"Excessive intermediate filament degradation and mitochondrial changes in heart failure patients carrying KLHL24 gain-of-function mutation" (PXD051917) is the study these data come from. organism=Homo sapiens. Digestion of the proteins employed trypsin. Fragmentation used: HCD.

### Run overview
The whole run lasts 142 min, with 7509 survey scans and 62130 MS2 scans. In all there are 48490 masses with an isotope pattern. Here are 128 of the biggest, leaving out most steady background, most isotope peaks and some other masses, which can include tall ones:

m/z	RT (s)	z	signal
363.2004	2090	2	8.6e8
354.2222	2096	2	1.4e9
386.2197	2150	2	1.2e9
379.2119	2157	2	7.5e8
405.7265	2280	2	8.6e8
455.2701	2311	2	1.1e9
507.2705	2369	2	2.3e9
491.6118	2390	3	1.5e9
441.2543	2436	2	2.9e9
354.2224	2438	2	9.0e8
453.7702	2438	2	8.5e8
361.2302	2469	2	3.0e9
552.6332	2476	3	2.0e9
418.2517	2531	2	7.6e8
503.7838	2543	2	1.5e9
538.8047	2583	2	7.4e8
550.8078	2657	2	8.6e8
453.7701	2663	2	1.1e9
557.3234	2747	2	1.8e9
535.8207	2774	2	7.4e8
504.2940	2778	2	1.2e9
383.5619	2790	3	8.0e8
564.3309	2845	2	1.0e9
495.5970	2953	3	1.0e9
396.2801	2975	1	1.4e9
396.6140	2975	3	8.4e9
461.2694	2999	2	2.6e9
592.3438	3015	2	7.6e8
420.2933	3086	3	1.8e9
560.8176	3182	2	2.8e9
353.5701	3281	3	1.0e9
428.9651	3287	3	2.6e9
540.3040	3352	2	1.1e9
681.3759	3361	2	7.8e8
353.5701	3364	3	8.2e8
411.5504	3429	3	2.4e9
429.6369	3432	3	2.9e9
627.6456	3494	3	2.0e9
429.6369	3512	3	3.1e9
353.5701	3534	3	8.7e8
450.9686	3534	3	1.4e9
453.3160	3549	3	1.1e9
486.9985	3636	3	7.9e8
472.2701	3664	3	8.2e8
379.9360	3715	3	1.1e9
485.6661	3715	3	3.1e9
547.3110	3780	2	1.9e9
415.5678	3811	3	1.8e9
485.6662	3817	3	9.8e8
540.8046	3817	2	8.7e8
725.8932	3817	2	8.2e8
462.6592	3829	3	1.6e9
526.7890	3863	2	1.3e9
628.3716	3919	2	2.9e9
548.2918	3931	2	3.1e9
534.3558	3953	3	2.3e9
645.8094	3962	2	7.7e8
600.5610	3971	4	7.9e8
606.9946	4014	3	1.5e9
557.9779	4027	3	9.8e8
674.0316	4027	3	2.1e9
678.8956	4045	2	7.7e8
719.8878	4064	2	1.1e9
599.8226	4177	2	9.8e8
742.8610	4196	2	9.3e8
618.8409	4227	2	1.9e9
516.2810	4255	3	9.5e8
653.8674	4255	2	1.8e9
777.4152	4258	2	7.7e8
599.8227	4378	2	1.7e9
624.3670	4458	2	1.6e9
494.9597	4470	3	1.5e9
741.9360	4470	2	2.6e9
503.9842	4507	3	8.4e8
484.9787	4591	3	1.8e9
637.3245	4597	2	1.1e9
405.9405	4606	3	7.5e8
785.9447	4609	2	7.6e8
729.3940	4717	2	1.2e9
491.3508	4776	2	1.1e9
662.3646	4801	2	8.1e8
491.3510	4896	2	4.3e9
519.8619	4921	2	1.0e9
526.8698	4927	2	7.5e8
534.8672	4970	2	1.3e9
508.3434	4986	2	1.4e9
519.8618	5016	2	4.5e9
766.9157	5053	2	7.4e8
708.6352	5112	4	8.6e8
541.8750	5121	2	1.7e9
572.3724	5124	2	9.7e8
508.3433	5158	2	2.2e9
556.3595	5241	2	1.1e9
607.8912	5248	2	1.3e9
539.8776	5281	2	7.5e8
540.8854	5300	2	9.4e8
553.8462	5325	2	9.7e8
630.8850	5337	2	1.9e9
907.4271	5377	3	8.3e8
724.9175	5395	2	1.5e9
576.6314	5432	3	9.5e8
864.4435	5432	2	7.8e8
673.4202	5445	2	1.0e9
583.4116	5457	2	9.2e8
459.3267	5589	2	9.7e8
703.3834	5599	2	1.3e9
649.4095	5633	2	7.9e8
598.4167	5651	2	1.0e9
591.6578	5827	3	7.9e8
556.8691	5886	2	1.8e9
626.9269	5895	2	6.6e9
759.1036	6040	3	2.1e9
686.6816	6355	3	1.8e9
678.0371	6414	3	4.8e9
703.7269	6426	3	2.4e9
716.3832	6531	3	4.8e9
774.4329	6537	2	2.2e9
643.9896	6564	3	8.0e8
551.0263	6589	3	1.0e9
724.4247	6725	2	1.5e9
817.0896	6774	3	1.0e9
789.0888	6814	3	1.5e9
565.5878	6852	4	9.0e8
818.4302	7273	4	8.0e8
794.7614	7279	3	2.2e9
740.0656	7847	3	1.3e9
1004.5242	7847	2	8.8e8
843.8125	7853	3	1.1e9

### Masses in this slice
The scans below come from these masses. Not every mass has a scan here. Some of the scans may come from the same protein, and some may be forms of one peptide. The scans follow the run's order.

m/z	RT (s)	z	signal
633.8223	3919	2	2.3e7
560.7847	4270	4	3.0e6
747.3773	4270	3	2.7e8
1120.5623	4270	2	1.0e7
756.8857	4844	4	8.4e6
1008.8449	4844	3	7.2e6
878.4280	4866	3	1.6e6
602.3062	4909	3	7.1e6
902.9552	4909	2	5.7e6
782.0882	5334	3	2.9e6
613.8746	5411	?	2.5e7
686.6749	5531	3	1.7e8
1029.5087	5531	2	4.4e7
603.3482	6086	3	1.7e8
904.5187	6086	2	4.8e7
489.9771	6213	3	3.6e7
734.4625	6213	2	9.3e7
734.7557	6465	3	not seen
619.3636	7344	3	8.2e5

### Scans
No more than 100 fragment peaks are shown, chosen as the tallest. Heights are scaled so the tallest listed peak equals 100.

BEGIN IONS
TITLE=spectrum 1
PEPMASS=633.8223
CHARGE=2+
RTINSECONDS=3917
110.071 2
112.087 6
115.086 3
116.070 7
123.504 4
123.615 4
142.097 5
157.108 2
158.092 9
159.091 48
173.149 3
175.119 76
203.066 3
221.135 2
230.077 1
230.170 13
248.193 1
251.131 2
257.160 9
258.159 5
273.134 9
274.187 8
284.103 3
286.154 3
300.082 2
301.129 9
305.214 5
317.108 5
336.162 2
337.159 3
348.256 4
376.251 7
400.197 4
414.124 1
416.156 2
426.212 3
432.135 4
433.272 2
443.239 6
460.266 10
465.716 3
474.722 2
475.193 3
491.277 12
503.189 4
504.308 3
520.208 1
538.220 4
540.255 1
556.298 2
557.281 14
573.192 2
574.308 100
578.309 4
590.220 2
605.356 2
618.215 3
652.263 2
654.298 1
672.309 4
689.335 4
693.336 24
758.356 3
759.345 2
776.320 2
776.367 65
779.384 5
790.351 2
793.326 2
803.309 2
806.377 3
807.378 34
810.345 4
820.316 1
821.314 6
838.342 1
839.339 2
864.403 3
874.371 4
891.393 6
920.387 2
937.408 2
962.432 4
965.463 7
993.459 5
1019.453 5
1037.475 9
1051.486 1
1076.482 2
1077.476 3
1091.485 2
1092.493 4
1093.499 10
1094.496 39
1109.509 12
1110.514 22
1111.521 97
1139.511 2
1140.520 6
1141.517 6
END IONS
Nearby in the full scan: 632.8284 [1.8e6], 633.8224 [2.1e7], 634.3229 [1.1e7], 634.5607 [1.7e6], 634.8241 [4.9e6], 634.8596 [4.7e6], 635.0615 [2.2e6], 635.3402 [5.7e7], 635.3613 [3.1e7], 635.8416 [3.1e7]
Identified fragments:
mz,ion
175.12,y(1)+ +R
274.19,y(2)+ +V
460.27,y(3)+ +W
574.31,y(4)+ +N
689.34,y(5)+ +D
776.37,y(6)+ +S
891.39,y(7)+ +D
376.25,b(1)+ +(tmtpro)-A
491.28,b(2)+ +D
578.31,b(3)+ +S
693.34,b(4)+ +D
807.38,b(5)+ +N
993.46,b(6)+ +W
157.11,y(1)-H2O+
158.09,y(1)-NH3+
257.16,y(2)-NH3+
443.24,y(3)-NH3+
556.30,y(4)-H2O+
557.28,y(4)-NH3+
672.31,y(5)-NH3+
336.16,y(5)-H2O++
758.36,y(6)-H2O+
759.35,y(6)-NH3+
874.37,y(7)-NH3+
790.35,b(5)-NH3+
348.26,a(1)+
779.38,a(5)+
965.46,a(6)+
203.07,internal DS
230.08,internal DN
258.16,internal WV-CO
273.13,internal NW-CO
286.15,internal WV
301.13,internal NW
317.11,internal SDN
400.20,internal NWV
416.16,internal DNW
432.14,internal DSDN
503.19,internal SDNW
112.09,imm. R-NH3
159.09,imm. W
305.21,whole tag
Sequences that fit:
#1 (tmtpro)-ADSDNWVR 99%

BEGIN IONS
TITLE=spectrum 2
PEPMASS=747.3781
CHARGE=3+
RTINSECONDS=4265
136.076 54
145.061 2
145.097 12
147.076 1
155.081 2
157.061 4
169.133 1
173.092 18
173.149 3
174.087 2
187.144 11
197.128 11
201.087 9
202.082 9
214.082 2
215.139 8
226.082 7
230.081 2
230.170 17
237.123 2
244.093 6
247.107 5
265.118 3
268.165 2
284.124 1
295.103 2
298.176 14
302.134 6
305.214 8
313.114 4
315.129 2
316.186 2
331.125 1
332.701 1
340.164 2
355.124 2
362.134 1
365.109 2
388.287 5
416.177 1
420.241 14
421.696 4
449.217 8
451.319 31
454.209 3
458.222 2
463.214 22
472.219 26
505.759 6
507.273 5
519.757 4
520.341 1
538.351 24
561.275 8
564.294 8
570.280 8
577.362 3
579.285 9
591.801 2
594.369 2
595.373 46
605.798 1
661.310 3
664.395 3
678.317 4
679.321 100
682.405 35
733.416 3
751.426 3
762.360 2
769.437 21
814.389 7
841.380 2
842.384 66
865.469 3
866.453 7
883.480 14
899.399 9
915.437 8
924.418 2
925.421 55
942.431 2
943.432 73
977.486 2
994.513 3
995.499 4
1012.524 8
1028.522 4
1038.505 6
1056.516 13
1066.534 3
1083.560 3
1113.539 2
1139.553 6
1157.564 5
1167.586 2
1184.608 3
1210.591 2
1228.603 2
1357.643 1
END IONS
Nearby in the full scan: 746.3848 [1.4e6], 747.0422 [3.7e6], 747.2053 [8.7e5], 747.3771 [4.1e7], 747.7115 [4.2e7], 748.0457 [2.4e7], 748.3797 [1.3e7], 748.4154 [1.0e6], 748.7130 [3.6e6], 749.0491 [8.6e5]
Identified fragments:
mz,ion
451.32,y(1)+ +K(tmtpro)
538.35,y(2)+ +S
595.37,y(3)+ +G
682.41,y(4)+ +S
769.44,y(5)+ +S
883.48,y(6)+ +N
1012.52,y(7)+ +E
1083.56,y(8)+ +A
1184.61,y(9)+ +T
420.24,b(1)+ +(tmtpro)-D
507.27,b(2)+ +S
564.29,b(3)+ +G
679.32,b(4)+ +D
842.38,b(5)+ +Y
943.43,b(6)+ +T
1056.52,b(7)+ +I
1157.56,b(8)+ +T
1228.60,b(9)+ +A
1357.64,b(10)+ +E
520.34,y(2)-H2O+
577.36,y(3)-H2O+
664.40,y(4)-H2O+
332.70,y(4)-H2O++
751.43,y(5)-H2O+
865.47,y(6)-H2O+
866.45,y(6)-NH3+
994.51,y(7)-H2O+
995.50,y(7)-NH3+
1066.53,y(8)-NH3+
1167.59,y(9)-NH3+
661.31,b(4)-H2O+
925.42,b(6)-H2O+
1038.51,b(7)-H2O+
1139.55,b(8)-H2O+
1210.59,b(9)-H2O+
814.39,a(5)+
915.44,a(6)+
1028.52,a(7)+
145.06,internal SG
145.10,internal TA-CO
155.08,internal TA-H2O
173.09,internal TA
174.09,internal NS-CO
187.14,internal TI-CO
197.13,internal TI-H2O
201.09,internal AE
202.08,internal NS
215.14,internal TI
226.08,internal EN-H2O
237.12,internal YT-CO
244.09,internal EN
247.11,internal YT-H2O
265.12,internal YT
284.12,internal TAE-H2O
298.18,internal TIT-H2O
302.13,internal TAE
313.11,internal ENS-H2O
315.13,internal AEN
316.19,internal TIT
331.13,internal ENS
416.18,internal TAEN
136.08,imm. Y
305.21,whole tag
Sequences that fit:
#1 (tmtpro)-DSGDYTITAENSSGSK(tmtpro) 99%

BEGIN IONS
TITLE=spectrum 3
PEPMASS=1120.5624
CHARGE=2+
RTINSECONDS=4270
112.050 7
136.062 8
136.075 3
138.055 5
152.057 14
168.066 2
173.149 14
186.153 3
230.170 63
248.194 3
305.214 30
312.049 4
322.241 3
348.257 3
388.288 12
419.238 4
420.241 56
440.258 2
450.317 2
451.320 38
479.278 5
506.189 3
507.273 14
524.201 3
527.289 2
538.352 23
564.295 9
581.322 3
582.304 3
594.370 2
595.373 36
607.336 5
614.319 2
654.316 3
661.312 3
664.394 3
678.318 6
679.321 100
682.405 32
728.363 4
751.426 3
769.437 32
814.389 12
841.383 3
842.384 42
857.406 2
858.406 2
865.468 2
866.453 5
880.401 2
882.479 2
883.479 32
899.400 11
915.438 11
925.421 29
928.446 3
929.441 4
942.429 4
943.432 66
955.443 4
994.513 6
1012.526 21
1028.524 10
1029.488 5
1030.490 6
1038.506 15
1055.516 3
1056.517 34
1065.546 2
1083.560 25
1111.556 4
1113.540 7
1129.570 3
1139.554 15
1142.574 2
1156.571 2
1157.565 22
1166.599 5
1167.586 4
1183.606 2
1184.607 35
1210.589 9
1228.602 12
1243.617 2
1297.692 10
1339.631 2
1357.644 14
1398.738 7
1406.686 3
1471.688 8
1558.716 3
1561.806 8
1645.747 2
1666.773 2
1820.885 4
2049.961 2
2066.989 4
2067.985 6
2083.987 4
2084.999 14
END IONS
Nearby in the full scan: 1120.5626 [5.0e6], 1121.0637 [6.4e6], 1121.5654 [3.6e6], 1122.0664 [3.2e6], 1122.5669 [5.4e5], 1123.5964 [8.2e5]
The same neutral mass as scan 2, in a different charge state and at about the same time. Shared peaks include scan 2's y(2)+, y(3)+, y(4)+, y(5)+, y(6)+, y(7)+, y(8)+ and y(9)+.
Identified fragments:
mz,ion
451.32,y(1)+ +K(tmtpro)
538.35,y(2)+ +S
595.37,y(3)+ +G
682.41,y(4)+ +S
769.44,y(5)+ +S
883.48,y(6)+ +N
1012.53,y(7)+ +E
1083.56,y(8)+ +A
1184.61,y(9)+ +T
1297.69,y(10)+ +I
1398.74,y(11)+ +T
1561.81,y(12)+ +Y
1820.89,y(15)+ +SGD
420.24,b(1)+ +(tmtpro)-D
507.27,b(2)+ +S
564.30,b(3)+ +G
679.32,b(4)+ +D
842.38,b(5)+ +Y
943.43,b(6)+ +T
1056.52,b(7)+ +I
1157.57,b(8)+ +T
1228.60,b(9)+ +A
1357.64,b(10)+ +E
1471.69,b(11)+ +N
1558.72,b(12)+ +S
1645.75,b(13)+ +S
664.39,y(4)-H2O+
751.43,y(5)-H2O+
865.47,y(6)-H2O+
866.45,y(6)-NH3+
994.51,y(7)-H2O+
1065.55,y(8)-H2O+
1166.60,y(9)-H2O+
1167.59,y(9)-NH3+
661.31,b(4)-H2O+
925.42,b(6)-H2O+
1038.51,b(7)-H2O+
1139.55,b(8)-H2O+
1210.59,b(9)-H2O+
1339.63,b(10)-H2O+
479.28,a(2)+
814.39,a(5)+
915.44,a(6)+
1028.52,a(7)+
1129.57,a(8)+
1111.56,p-H2O++
136.08,imm. Y
305.21,whole tag
Sequences that fit:
#1 (tmtpro)-DSGDYTITAENSSGSK(tmtpro) 99%

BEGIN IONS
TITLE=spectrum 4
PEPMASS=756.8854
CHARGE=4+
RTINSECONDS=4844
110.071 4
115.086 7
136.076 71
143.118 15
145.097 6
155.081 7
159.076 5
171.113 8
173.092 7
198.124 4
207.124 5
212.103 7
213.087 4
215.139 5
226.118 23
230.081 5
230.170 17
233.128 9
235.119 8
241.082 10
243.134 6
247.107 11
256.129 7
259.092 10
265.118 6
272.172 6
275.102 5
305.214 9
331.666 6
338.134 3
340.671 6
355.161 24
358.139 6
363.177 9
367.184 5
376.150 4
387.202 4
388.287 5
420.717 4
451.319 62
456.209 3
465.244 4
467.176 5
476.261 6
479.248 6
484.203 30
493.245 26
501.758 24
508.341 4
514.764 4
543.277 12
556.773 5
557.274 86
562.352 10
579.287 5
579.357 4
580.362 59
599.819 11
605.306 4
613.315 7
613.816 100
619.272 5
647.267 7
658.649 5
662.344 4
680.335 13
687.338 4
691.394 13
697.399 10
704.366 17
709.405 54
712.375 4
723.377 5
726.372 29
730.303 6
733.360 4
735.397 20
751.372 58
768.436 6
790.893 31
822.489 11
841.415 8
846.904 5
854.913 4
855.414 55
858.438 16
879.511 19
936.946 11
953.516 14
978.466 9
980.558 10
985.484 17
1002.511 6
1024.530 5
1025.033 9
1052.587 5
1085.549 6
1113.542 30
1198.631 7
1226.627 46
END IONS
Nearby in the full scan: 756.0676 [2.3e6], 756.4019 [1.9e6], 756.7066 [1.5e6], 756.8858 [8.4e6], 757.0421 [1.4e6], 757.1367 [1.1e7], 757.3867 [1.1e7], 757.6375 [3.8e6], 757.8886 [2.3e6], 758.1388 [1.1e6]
Identified fragments:
mz,ion
451.32,y(1)+ +K(tmtpro)
580.36,y(2)+ +E
709.41,y(3)+ +E
822.49,y(4)+ +L
879.51,y(5)+ +G
980.56,y(6)+ +T
465.24,b(1)+ +(tmtpro)-C(cam)
579.29,b(2)+ +N
680.34,b(3)+ +T
751.37,b(4)+ +A
985.48,b(6)+ +PH
493.25,b(6)++
1113.54,b(7)+ +Q
557.27,b(7)++
1226.63,b(8)+ +I
613.82,b(8)++
662.34,b(9)++ +P
726.37,b(10)++ +Q
790.89,b(11)++ +E
855.41,b(12)++ +E
936.95,b(13)++ +Y
562.35,y(2)-H2O+
691.39,y(3)-H2O+
733.36,b(4)-H2O+
605.31,b(8)-NH3++
846.90,b(12)-NH3++
978.47,b(14)-H2O++
723.38,a(4)+
1085.55,a(7)+
1198.63,a(8)+
143.12,internal GL-CO
145.10,internal TA-CO
155.08,internal TA-H2O
159.08,internal TG
171.11,internal GL
173.09,internal TA
198.12,internal PQ-CO
207.12,internal PH-CO
215.14,internal LE-CO
226.12,internal PQ
235.12,internal PH
241.08,internal EE-H2O
243.13,internal LE
247.11,internal YT-H2O
259.09,internal EE
265.12,internal YT
355.16,internal PQE
363.18,internal PHQ
476.26,internal PHQI
484.20,internal PQEE
647.27,internal PQEEY
110.07,imm. H
136.08,imm. Y
305.21,whole tag
Sequences that fit:
#1 (tmtpro)-C(cam)NTAPHQIPQEEYTATGLEEK(tmtpro) 99%

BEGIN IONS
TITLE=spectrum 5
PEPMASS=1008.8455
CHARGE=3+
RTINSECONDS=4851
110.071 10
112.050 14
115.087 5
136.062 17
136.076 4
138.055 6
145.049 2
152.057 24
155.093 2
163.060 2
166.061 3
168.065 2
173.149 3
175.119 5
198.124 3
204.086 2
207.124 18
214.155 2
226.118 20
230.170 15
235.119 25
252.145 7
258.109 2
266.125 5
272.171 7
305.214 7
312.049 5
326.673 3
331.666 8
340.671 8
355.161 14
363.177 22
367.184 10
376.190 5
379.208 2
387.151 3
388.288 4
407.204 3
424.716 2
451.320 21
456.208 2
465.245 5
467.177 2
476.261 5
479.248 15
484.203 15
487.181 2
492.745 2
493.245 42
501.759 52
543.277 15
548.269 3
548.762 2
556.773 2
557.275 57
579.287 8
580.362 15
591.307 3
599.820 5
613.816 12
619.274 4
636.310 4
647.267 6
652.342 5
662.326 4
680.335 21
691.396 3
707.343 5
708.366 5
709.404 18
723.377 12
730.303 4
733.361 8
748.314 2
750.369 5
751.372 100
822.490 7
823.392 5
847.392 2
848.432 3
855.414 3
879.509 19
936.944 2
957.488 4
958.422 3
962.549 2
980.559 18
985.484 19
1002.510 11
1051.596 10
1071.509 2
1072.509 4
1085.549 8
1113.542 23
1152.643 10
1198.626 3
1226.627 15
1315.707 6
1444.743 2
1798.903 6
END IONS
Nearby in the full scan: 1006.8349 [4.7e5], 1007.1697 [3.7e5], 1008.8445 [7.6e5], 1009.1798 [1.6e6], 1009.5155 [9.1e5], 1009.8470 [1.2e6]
Same neutral mass as scan 4, at another charge and at about the same time. Shared peaks include scan 4's b(12)++, b(13)++, y(1)+, y(2)+, y(3)+, y(4)+, y(5)+ and y(6)+.
Identified fragments:
mz,ion
451.32,y(1)+ +K(tmtpro)
580.36,y(2)+ +E
709.40,y(3)+ +E
822.49,y(4)+ +L
879.51,y(5)+ +G
980.56,y(6)+ +T
1051.60,y(7)+ +A
1152.64,y(8)+ +T
1315.71,y(9)+ +Y
1444.74,y(10)+ +E
1798.90,y(13)+ +PQE
465.25,b(1)+ +(tmtpro)-C(cam)
579.29,b(2)+ +N
680.34,b(3)+ +T
751.37,b(4)+ +A
848.43,b(5)+ +P
985.48,b(6)+ +H
493.25,b(6)++
1113.54,b(7)+ +Q
557.28,b(7)++
1226.63,b(8)+ +I
613.82,b(8)++
855.41,b(12)++
936.94,b(13)++ +Y
691.40,y(3)-H2O+
962.55,y(6)-H2O+
662.33,b(3)-H2O+
733.36,b(4)-H2O+
548.27,b(7)-H2O++
548.76,b(7)-NH3++
652.34,a(3)+
723.38,a(4)+
957.49,a(6)+
1085.55,a(7)+
1198.63,a(8)+
198.12,internal PQ-CO
207.12,internal PH-CO
226.12,internal PQ
235.12,internal PH
258.11,internal QE
266.13,internal HQ
355.16,internal PQE
363.18,internal PHQ
379.21,internal HQI
387.15,internal QEE
407.20,internal TAPH
476.26,internal PHQI
484.20,internal PQEE
647.27,internal PQEEY
748.31,internal PQEEYT
110.07,imm. H
136.08,imm. Y
305.21,whole tag
Sequences that fit:
#1 (tmtpro)-C(cam)NTAPHQIPQEEYTATGLEEK(tmtpro) 99%

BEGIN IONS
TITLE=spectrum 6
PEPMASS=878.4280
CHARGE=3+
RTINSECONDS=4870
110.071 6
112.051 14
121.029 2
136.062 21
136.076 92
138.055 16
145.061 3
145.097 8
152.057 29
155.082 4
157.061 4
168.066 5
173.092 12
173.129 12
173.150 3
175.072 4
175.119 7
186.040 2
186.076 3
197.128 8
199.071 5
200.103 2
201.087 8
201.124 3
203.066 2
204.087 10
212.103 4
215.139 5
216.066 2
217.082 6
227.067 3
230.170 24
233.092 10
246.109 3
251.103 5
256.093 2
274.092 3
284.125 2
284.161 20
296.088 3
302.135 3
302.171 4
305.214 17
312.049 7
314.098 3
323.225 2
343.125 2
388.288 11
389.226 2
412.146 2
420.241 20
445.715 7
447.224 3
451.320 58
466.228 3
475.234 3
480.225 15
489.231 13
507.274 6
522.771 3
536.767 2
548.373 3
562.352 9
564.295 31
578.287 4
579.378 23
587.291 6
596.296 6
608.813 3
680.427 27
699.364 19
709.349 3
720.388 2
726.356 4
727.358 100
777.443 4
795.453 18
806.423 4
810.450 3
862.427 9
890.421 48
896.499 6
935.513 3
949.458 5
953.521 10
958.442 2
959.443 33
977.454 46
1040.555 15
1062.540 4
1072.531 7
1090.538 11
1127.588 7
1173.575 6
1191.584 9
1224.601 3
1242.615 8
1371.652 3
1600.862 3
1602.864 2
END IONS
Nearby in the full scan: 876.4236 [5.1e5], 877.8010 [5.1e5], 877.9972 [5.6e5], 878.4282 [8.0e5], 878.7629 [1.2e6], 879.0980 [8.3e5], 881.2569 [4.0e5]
Identified fragments:
mz,ion
451.32,y(1)+ +K(tmtpro)
579.38,y(2)+ +Q
680.43,y(3)+ +T
795.45,y(4)+ +D
896.50,y(5)+ +T
953.52,y(6)+ +G
1040.56,y(7)+ +S
1127.59,y(8)+ +S
1242.62,y(9)+ +N(deam)
1371.65,y(10)+ +E
420.24,b(1)+ +(tmtpro)-D
507.27,b(2)+ +S
564.30,b(3)+ +G
727.36,b(4)+ +Y
890.42,b(5)+ +Y
977.45,b(6)+ +S
1090.54,b(7)+ +L
1191.58,b(8)+ +T
562.35,y(2)-NH3+
777.44,y(4)-H2O+
389.23,y(4)-H2O++
935.51,y(6)-H2O+
1224.60,y(9)-H2O+
709.35,b(4)-H2O+
959.44,b(6)-H2O+
1072.53,b(7)-H2O+
1173.58,b(8)-H2O+
699.36,a(4)+
862.43,a(5)+
949.46,a(6)+
1062.54,a(7)+
145.06,internal SG
145.10,internal TA-CO
155.08,internal TA-H2O
157.06,internal SS-H2O
173.09,internal TA
173.13,internal SL-CO
175.07,internal SS
197.13,internal LT-H2O
199.07,internal TD-H2O
201.09,internal AE
201.12,internal SL
203.07,internal N(deam)S
215.14,internal LT
217.08,internal TD
233.09,internal YS-H2O
246.11,internal SGT
251.10,internal YS
284.13,internal TAE-H2O
284.16,internal SLT-H2O
302.14,internal TAE
302.17,internal SLT
136.08,imm. Y
305.21,whole tag
Sequences that fit:
#1 (tmtpro)-DSGYYSLTAEN(deam)SSGTDTQK(tmtpro) 90%

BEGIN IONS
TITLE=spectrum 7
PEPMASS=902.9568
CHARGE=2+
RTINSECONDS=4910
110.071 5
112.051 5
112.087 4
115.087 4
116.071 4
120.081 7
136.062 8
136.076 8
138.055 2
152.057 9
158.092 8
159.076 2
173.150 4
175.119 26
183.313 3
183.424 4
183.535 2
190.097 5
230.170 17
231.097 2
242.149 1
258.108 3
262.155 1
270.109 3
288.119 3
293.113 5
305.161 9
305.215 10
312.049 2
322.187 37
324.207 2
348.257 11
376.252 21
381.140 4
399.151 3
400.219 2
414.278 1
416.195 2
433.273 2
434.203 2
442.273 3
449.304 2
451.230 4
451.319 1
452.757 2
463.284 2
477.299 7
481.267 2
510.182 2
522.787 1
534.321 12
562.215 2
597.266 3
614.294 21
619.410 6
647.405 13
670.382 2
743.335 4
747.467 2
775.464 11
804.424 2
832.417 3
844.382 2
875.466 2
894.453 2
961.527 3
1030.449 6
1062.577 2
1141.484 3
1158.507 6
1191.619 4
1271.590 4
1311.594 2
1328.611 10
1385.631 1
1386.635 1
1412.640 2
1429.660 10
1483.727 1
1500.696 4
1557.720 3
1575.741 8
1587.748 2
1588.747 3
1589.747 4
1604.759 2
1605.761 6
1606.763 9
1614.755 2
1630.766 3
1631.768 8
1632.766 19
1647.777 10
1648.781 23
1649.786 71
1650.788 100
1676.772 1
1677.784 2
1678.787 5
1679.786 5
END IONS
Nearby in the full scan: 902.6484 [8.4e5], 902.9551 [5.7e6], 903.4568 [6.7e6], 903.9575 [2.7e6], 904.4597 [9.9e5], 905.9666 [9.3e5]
Identified fragments:
mz,ion
175.12,y(1)+ +R
322.19,y(2)+ +F
451.23,y(3)+ +E
614.29,y(4)+ +Y
743.34,y(5)+ +E
844.38,y(6)+ +T
1030.45,y(8)+ +EG
1158.51,y(9)+ +Q
1271.59,y(10)+ +L
1328.61,y(11)+ +G
1429.66,y(12)+ +T
376.25,b(1)+ +(tmtpro)-A
477.30,b(2)+ +T
534.32,b(3)+ +G
647.41,b(4)+ +L
775.46,b(5)+ +Q
961.53,b(7)+ +EG
1062.58,b(8)+ +T
1191.62,b(9)+ +E
1483.73,b(11)+ +YE
158.09,y(1)-NH3+
305.16,y(2)-NH3+
434.20,y(3)-NH3+
597.27,y(4)-NH3+
1141.48,y(9)-NH3+
1311.59,y(11)-NH3+
1412.64,y(12)-NH3+
348.26,a(1)+
449.30,a(2)+
619.41,a(4)+
747.47,a(5)+
270.11,internal EGT-H2O
288.12,internal EGT
400.22,internal TGLQ
112.09,imm. R-NH3
120.08,imm. F
136.08,imm. Y
305.22,whole tag
Sequences that fit:
#1 (tmtpro)-ATGLQEGTEYEFR 99%

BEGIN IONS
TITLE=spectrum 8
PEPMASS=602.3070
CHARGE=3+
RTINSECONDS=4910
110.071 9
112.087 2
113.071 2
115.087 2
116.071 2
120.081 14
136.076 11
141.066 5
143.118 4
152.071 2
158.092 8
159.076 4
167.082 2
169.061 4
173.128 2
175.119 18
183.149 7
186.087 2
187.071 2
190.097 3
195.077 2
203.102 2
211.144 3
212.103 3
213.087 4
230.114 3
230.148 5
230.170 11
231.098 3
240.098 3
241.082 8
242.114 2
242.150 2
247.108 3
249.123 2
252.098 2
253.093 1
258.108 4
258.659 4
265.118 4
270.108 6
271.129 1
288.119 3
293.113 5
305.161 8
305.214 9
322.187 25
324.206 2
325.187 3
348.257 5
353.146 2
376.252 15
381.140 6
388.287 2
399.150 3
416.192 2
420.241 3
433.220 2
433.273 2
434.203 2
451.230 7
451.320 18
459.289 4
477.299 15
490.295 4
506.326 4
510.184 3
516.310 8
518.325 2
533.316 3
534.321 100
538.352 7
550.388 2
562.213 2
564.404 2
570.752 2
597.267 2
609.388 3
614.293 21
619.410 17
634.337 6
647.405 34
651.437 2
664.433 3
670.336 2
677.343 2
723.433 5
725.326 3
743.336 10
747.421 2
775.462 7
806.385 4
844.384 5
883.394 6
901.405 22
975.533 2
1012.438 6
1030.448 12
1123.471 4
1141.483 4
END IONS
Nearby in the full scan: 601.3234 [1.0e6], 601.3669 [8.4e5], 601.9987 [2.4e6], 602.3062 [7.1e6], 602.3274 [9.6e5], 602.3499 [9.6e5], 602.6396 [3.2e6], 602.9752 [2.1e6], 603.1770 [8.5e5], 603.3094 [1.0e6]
The same neutral mass as scan 7, in a different charge state and at about the same time. Shared peaks include that scan's b(5)+, y(1)+, y(2)+, y(3)+, y(4)+, y(5)+, y(6)+ and y(8)+.
Identified fragments:
mz,ion
175.12,y(1)+ +R
322.19,y(2)+ +F
451.23,y(3)+ +E
614.29,y(4)+ +Y
743.34,y(5)+ +E
844.38,y(6)+ +T
901.41,y(7)+ +G
1030.45,y(8)+ +E
376.25,b(1)+ +(tmtpro)-A
477.30,b(2)+ +T
534.32,b(3)+ +G
647.41,b(4)+ +L
775.46,b(5)+ +Q
158.09,y(1)-NH3+
305.16,y(2)-NH3+
433.22,y(3)-H2O+
434.20,y(3)-NH3+
597.27,y(4)-NH3+
725.33,y(5)-H2O+
883.39,y(7)-H2O+
1012.44,y(8)-H2O+
1141.48,y(9)-NH3+
570.75,y(9)-H2O++
459.29,b(2)-H2O+
516.31,b(3)-H2O+
348.26,a(1)+
506.33,a(3)+
619.41,a(4)+
141.07,internal TG-H2O
159.08,internal TG
169.06,internal EG-H2O
187.07,internal EG
203.10,internal TE-CO
213.09,internal TE-H2O
230.11,internal QE-CO
231.10,internal TE
240.10,internal QE-H2O
242.15,internal LQ
258.11,internal QE
265.12,internal EY-CO
270.11,internal EGT-H2O
288.12,internal EGT
293.11,internal EY
112.09,imm. R-NH3
120.08,imm. F
136.08,imm. Y
305.21,whole tag
Sequences that fit:
#1 (tmtpro)-ATGLQEGTEYEFR 99%

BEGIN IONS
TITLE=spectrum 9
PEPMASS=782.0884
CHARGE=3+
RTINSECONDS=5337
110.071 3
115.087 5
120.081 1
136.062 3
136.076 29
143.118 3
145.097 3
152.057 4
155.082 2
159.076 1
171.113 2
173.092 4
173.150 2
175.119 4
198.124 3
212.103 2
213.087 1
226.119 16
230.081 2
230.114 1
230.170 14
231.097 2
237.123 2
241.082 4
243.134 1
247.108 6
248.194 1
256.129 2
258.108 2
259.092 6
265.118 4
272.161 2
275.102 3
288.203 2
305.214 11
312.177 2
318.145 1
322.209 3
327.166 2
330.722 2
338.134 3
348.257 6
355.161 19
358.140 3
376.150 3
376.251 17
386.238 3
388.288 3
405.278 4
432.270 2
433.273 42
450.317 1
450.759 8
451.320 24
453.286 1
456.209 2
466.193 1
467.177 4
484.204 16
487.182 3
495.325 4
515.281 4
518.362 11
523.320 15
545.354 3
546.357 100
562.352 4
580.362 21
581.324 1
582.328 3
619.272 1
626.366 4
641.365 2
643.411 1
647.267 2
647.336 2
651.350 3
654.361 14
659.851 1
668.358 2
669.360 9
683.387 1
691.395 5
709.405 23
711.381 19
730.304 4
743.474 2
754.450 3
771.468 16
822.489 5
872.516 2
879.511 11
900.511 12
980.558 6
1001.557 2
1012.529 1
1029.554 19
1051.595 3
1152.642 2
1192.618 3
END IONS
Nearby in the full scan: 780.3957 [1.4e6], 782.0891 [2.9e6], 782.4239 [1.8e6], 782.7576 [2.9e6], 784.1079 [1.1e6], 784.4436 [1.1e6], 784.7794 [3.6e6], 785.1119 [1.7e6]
Against scan 4, the neutral mass is about 680.27 Da lighter. Shared peaks include that scan's y(1)+, y(2)+, y(3)+, y(4)+, y(5)+ and y(6)+. Shifted by that mass: scan 4's b(7)+ to 433.27 (b(1)+ here), b(8)+ to 546.36 (b(2)+ here).
Identified fragments:
mz,ion
451.32,y(1)+ +K(tmtpro)
580.36,y(2)+ +E
709.41,y(3)+ +E
822.49,y(4)+ +L
879.51,y(5)+ +G
980.56,y(6)+ +T
1051.60,y(7)+ +A
1152.64,y(8)+ +T
433.27,b(1)+ +(tmtpro)-Q
546.36,b(2)+ +I
643.41,b(3)+ +P
771.47,b(4)+ +Q
900.51,b(5)+ +E
1029.55,b(6)+ +E
1192.62,b(7)+ +Y
562.35,y(2)-H2O+
691.40,y(3)-H2O+
1012.53,b(6)-NH3+
405.28,a(1)+
518.36,a(2)+
743.47,a(4)+
872.52,a(5)+
1001.56,a(6)+
143.12,internal GL-CO
145.10,internal TA-CO
155.08,internal TA-H2O
159.08,internal TG
171.11,internal GL
173.09,internal TA
198.12,internal PQ-CO
212.10,internal ATG-H2O
226.12,internal PQ
230.11,internal ATG
231.10,internal EE-CO
237.12,internal YT-CO
241.08,internal EE-H2O
243.13,internal LE
247.11,internal YT-H2O
258.11,internal QE
259.09,internal EE
265.12,internal YT
272.16,internal TGL
355.16,internal PQE
484.20,internal PQEE
647.27,internal PQEEY
136.08,imm. Y
305.21,whole tag
Sequences that fit:
#1 (tmtpro)-QIPQEEYTATGLEEK(tmtpro) 99%

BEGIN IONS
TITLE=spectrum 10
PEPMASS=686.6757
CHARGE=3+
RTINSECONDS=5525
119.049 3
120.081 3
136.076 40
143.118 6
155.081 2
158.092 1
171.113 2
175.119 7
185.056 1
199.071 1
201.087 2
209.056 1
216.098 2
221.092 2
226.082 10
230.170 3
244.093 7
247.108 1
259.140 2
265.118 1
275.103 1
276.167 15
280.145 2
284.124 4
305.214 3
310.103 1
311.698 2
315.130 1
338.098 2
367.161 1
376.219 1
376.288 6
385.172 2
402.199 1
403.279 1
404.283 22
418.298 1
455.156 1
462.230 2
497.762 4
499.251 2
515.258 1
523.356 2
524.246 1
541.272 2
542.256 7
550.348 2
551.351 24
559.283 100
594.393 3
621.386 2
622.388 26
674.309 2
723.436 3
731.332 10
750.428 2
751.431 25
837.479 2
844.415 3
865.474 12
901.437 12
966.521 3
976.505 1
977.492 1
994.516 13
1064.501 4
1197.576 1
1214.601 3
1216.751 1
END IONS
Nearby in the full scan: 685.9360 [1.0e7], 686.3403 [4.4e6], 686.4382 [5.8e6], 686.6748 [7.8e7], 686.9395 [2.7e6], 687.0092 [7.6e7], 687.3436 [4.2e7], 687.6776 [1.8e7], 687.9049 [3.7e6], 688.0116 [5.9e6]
Identified fragments:
mz,ion
175.12,y(1)+ +R
276.17,y(2)+ +T
462.23,y(4)+ +GE
559.28,y(5)+ +P
280.15,y(5)++
674.31,y(6)+ +D
731.33,y(7)+ +G
844.42,y(8)+ +I
901.44,y(9)+ +G
1064.50,y(10)+ +Y
404.28,b(1)+ +(tmtpro)-V
551.35,b(2)+ +F
622.39,b(3)+ +A
751.43,b(4)+ +E
865.47,b(5)+ +N
994.52,b(6)+ +E
1214.60,b(8)+ +YG
158.09,y(1)-NH3+
259.14,y(2)-NH3+
541.27,y(5)-H2O+
542.26,y(5)-NH3+
524.25,y(10)-NH3++
976.51,b(6)-H2O+
977.49,b(6)-NH3+
1197.58,b(8)-NH3+
376.29,a(1)+
523.36,a(2)+
594.39,a(3)+
723.44,a(4)+
837.48,a(5)+
966.52,a(6)+
143.12,internal GI-CO
155.08,internal PG
171.11,internal GI
201.09,internal AE
216.10,internal EN-CO
221.09,internal YG
226.08,internal EN-H2O
244.09,internal EN
284.12,internal PGE
315.13,internal AEN
385.17,internal PGET
120.08,imm. F
136.08,imm. Y
305.21,whole tag
Sequences that fit:
#1 (tmtpro)-VFAENEYGIGDPGETR 99%

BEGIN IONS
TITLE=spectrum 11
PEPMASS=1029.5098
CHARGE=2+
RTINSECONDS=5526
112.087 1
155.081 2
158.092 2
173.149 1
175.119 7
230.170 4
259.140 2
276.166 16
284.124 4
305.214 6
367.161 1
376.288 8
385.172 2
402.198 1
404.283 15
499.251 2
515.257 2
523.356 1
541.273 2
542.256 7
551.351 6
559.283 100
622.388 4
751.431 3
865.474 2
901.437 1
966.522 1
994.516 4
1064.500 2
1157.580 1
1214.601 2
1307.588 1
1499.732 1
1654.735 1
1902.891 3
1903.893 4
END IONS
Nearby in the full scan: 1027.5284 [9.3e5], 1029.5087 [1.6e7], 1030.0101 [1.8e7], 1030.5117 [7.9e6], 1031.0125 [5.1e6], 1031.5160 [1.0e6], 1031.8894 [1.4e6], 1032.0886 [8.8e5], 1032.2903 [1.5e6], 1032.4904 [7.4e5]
The same neutral mass as scan 10, at another charge and at about the same time. The peaks in common include scan 10's b(5)+, b(6)+, b(8)+, y(1)+, y(2)+, y(5)+, y(9)+ and y(10)+.
Identified fragments:
mz,ion
175.12,y(1)+ +R
276.17,y(2)+ +T
559.28,y(5)+ +PGE
901.44,y(9)+
1064.50,y(10)+ +Y
1307.59,y(12)+ +NE
1654.74,y(15)+ +FAE
404.28,b(1)+ +(tmtpro)-V
551.35,b(2)+ +F
622.39,b(3)+ +A
751.43,b(4)+ +E
865.47,b(5)+ +N
994.52,b(6)+ +E
1157.58,b(7)+ +Y
1214.60,b(8)+ +G
1499.73,b(11)+ +IGD
158.09,y(1)-NH3+
259.14,y(2)-NH3+
541.27,y(5)-H2O+
542.26,y(5)-NH3+
376.29,a(1)+
523.36,a(2)+
966.52,a(6)+
155.08,internal PG
284.12,internal PGE
385.17,internal PGET
112.09,imm. R-NH3
305.21,whole tag
Sequences that fit:
#1 (tmtpro)-VFAENEYGIGDPGETR 99%

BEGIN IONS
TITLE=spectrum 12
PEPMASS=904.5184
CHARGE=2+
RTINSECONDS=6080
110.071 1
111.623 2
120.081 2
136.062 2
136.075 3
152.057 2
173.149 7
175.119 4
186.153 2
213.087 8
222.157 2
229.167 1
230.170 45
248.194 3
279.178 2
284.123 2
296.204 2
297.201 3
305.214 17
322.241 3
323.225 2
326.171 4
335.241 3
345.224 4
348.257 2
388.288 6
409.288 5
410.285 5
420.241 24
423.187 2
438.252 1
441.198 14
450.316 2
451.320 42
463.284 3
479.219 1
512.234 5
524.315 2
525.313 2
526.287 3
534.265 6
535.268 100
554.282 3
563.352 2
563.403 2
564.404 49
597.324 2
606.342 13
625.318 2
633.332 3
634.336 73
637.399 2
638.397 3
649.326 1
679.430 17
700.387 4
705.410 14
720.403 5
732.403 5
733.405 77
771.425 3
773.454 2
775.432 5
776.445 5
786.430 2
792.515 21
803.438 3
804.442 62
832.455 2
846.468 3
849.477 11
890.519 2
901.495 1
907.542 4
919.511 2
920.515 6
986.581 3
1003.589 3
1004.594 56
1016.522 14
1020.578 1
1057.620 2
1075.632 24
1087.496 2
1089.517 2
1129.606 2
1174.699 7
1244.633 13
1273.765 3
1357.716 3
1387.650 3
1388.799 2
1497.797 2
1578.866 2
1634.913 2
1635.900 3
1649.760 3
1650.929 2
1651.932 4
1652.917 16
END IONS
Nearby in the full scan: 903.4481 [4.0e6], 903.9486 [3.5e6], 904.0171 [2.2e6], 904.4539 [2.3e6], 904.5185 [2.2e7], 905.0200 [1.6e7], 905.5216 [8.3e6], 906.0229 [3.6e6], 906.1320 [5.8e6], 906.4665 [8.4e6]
Identified fragments:
mz,ion
451.32,y(1)+ +K(tmtpro)
564.40,y(2)+ +L
679.43,y(3)+ +D
792.52,y(4)+ +L
907.54,y(5)+ +D
1004.59,y(6)+ +P
1075.63,y(7)+ +A
1174.70,y(8)+ +V
1273.77,y(9)+ +V
1388.80,y(10)+ +D
420.24,b(1)+ +(tmtpro)-D
535.27,b(2)+ +D
634.34,b(3)+ +V
733.41,b(4)+ +V
804.44,b(5)+ +A
901.50,b(6)+ +P
1016.52,b(7)+ +D
1129.61,b(8)+ +L
1244.63,b(9)+ +D
1357.72,b(10)+ +L
890.52,y(5)-NH3+
986.58,y(6)-H2O+
1057.62,y(7)-H2O+
786.43,b(5)-H2O+
606.34,a(3)+
705.41,a(4)+
776.45,a(5)+
213.09,internal PD
284.12,internal APD
326.17,internal PDL
441.20,internal PDLD
554.28,internal PDLDL
305.21,whole tag
Sequences that fit:
#1 (tmtpro)-DDVVAPDLDLK(tmtpro) 99%

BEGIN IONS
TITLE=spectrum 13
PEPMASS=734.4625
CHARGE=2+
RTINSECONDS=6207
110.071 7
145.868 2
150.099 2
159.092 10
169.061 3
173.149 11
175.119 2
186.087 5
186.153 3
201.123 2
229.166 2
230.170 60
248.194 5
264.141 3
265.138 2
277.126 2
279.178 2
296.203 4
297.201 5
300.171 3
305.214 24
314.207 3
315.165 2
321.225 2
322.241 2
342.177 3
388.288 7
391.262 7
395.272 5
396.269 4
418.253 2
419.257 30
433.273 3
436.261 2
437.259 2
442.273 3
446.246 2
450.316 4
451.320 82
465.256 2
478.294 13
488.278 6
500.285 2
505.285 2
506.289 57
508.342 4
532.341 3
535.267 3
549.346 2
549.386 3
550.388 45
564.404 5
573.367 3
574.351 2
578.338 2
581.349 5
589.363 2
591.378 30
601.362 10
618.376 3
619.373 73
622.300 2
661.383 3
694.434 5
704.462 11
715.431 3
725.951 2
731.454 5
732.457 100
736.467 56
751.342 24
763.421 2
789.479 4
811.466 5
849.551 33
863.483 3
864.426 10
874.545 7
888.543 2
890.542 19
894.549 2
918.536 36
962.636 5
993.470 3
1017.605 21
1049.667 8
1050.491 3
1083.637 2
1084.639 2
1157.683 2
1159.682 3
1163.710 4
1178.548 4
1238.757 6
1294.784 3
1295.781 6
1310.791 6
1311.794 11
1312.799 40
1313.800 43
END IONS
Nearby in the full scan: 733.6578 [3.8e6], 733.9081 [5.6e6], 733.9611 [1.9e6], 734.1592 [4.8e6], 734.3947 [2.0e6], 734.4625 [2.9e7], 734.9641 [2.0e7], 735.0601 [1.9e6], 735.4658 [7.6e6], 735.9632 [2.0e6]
Identified fragments:
mz,ion
451.32,y(1)+ +K(tmtpro)
550.39,y(2)+ +V
736.47,y(3)+ +W
849.55,y(4)+ +L
962.64,y(5)+ +L
1049.67,y(6)+ +S
419.26,b(1)+ +(tmtpro)-N
506.29,b(2)+ +S
619.37,b(3)+ +L
732.46,b(4)+ +L
918.54,b(5)+ +W
1017.61,b(6)+ +V
488.28,b(2)-H2O+
601.36,b(3)-H2O+
715.43,b(4)-NH3+
391.26,a(1)+
478.29,a(2)+
591.38,a(3)+
704.46,a(4)+
890.54,a(5)+
725.95,p-NH3++
201.12,internal SL
300.17,internal LW
314.21,internal SLL
500.29,internal SLLW
159.09,imm. W
305.21,whole tag
Sequences that fit:
#1 (tmtpro)-NSLLWVK(tmtpro) 45%
#2 (tmtpro)-NSILWVK(tmtpro) 45%
I/L variants: identical fragment masses.

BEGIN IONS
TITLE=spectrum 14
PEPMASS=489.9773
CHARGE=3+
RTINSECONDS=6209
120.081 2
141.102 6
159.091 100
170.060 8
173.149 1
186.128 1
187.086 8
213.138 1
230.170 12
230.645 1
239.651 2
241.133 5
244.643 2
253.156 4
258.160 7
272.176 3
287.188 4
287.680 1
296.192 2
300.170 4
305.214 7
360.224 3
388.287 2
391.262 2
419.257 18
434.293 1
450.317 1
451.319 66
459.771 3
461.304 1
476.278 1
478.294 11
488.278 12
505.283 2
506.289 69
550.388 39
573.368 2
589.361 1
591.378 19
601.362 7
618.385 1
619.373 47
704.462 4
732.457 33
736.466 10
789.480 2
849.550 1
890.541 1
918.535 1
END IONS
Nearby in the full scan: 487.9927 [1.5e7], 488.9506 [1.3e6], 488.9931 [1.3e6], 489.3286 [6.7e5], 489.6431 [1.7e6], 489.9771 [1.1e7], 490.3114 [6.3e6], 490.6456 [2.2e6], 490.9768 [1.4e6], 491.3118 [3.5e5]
Identified fragments:
mz,ion
451.32,y(1)+ +K(tmtpro)
550.39,y(2)+ +V
736.47,y(3)+ +W
849.55,y(4)+ +L
419.26,b(1)+ +(tmtpro)-N
506.29,b(2)+ +S
619.37,b(3)+ +L
732.46,b(4)+ +L
918.54,b(5)+ +W
434.29,y(1)-NH3+
360.22,y(3)-NH3++
488.28,b(2)-H2O+
601.36,b(3)-H2O+
391.26,a(1)+
478.29,a(2)+
591.38,a(3)+
704.46,a(4)+
890.54,a(5)+
272.18,internal LW-CO
300.17,internal LW
159.09,imm. W
305.21,whole tag
Sequences that fit:
#1 (tmtpro)-NSLLWVK(tmtpro) 45%
#2 (tmtpro)-NSILWVK(tmtpro) 45%
I/L variants: identical fragment masses.

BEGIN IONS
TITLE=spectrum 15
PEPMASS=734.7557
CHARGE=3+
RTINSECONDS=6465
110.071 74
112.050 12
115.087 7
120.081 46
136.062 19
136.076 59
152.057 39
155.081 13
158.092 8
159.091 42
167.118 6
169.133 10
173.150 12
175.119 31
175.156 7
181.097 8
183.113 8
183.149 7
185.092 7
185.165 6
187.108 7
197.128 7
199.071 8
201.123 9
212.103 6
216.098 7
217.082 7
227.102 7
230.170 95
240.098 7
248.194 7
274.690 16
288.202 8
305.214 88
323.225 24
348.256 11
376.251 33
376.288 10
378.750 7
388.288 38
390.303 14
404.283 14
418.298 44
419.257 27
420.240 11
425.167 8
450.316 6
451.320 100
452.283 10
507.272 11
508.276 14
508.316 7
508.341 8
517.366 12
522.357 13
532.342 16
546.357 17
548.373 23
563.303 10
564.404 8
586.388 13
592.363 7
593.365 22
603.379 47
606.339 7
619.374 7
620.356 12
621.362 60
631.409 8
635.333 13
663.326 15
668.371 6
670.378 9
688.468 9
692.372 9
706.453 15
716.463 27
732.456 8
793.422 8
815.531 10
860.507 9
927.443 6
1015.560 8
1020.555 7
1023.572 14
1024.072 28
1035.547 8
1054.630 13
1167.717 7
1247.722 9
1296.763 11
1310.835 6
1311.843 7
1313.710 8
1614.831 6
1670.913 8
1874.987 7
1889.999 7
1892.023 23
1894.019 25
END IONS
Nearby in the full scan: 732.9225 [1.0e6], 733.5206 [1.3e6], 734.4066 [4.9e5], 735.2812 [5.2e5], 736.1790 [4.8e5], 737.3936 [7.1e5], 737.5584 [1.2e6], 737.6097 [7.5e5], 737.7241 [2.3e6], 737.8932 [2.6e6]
Identified fragments:
mz,ion
451.32,y(1)+ +K(tmtpro)
1054.63,y(6)+
1167.72,y(7)+ +L
1296.76,y(8)+ +E
1670.91,y(11)+ +C(cam)TL
419.26,b(1)+ +(tmtpro)-N
532.34,b(2)+ +L
692.37,b(3)+ +C(cam)
793.42,b(4)+ +T
1035.55,b(6)+ +LE
120.08,imm. F
305.21,whole tag
Sequences that fit:
#1 (tmtpro)-NLC(cam)TLELFSVNRK(tmtpro) 90%

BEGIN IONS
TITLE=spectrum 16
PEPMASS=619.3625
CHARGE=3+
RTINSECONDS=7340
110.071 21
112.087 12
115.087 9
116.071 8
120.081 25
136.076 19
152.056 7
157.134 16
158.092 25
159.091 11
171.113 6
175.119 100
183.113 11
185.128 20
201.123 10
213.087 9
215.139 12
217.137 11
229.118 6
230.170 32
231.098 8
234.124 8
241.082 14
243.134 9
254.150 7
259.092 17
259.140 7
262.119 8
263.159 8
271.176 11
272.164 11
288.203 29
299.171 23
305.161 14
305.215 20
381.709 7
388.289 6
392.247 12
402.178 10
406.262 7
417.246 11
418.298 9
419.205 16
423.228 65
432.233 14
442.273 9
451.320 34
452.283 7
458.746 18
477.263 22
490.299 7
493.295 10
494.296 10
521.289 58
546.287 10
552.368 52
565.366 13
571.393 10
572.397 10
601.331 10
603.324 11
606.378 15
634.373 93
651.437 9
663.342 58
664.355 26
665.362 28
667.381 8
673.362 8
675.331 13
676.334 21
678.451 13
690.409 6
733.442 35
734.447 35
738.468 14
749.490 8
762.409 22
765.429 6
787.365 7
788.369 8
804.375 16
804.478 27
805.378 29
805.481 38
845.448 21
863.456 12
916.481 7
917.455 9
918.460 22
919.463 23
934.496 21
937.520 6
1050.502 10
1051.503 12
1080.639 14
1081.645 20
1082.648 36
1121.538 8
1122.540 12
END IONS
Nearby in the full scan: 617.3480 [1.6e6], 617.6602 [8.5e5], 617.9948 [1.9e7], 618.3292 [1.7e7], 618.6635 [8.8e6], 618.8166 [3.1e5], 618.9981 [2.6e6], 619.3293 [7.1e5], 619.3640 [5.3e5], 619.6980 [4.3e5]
Identified fragments:
mz,ion
451.32,y(1)+ +K(tmtpro)
552.37,y(2)+ +T
651.44,y(3)+ +V
738.47,y(4)+ +S
690.41,y(10)++
477.26,b(2)+ +(tmtpro)-GD
663.34,b(3)+ +W
762.41,b(4)+ +V
863.46,b(5)+ +T
934.50,b(6)+ +A
845.45,b(5)-H2O+
916.48,b(6)-H2O+
159.09,imm. W
305.22,whole tag
Sequences that fit:
#1 (tmtpro)-GDWVTALASVTK(tmtpro) 99%
Likely co-fragmented peptide: (tmtpro)-SELVAMLEEEELR, charge 3, m/z 618.00; its peaks: y(1)+ 175.12, y(2)+ 288.20, y(3)+ 417.25, b(2)+ 521.29, y(4)+ 546.29, b(3)+ 634.37, y(5)+ 675.33, b(4)+ 733.44, y(6)+ 804.38, b(5)+ 804.48, y(7)+ 917.46

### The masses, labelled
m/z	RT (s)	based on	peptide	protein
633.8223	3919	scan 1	(tmtpro)-ADSDNWVR	TTN
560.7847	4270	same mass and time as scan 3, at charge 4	(tmtpro)-DSGDYTITAENSSGSK(tmtpro)	TTN
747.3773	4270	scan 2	(tmtpro)-DSGDYTITAENSSGSK(tmtpro)	TTN
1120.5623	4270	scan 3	(tmtpro)-DSGDYTITAENSSGSK(tmtpro)	TTN
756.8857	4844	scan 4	(tmtpro)-C(cam)NTAPHQIPQEEYTATGLEEK(tmtpro)	TTN
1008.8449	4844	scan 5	(tmtpro)-C(cam)NTAPHQIPQEEYTATGLEEK(tmtpro)	TTN
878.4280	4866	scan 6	(tmtpro)-DSGYYSLTAEN(deam)SSGTDTQK(tmtpro)	TTN
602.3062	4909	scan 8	(tmtpro)-ATGLQEGTEYEFR	TTN
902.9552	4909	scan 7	(tmtpro)-ATGLQEGTEYEFR	TTN
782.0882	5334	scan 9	(tmtpro)-QIPQEEYTATGLEEK(tmtpro)	TTN
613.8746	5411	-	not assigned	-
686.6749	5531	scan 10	(tmtpro)-VFAENEYGIGDPGETR	TTN
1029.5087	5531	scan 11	(tmtpro)-VFAENEYGIGDPGETR	TTN
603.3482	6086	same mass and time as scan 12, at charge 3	(tmtpro)-DDVVAPDLDLK(tmtpro)	TTN
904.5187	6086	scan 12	(tmtpro)-DDVVAPDLDLK(tmtpro)	TTN
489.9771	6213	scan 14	(tmtpro)-NSLLWVK(tmtpro) (I or L uncertain)	TTN (or a close relative)
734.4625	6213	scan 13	(tmtpro)-NSLLWVK(tmtpro) (I or L uncertain)	TTN (or a close relative)
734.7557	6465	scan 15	(tmtpro)-NLC(cam)TLELFSVNRK(tmtpro)	TTN
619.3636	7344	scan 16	(tmtpro)-GDWVTALASVTK(tmtpro)	TTN

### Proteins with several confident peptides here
- Scans 1, 2, 3, 4, 5, 6, 7, 8, 9, 10, 11, 12, 13, 14, 15 and 16: 11 peptides of Titin (TTN, Q8WZ42). These scans cover residues 19892-19910, 19964-19975, 20061-20067, 20166-20186, 20276-20304, 20476-20488, 20557-20564, 20787-20802 and 20902-20912 of its 34350 residues. 1 of the peptides could also come from a close relative.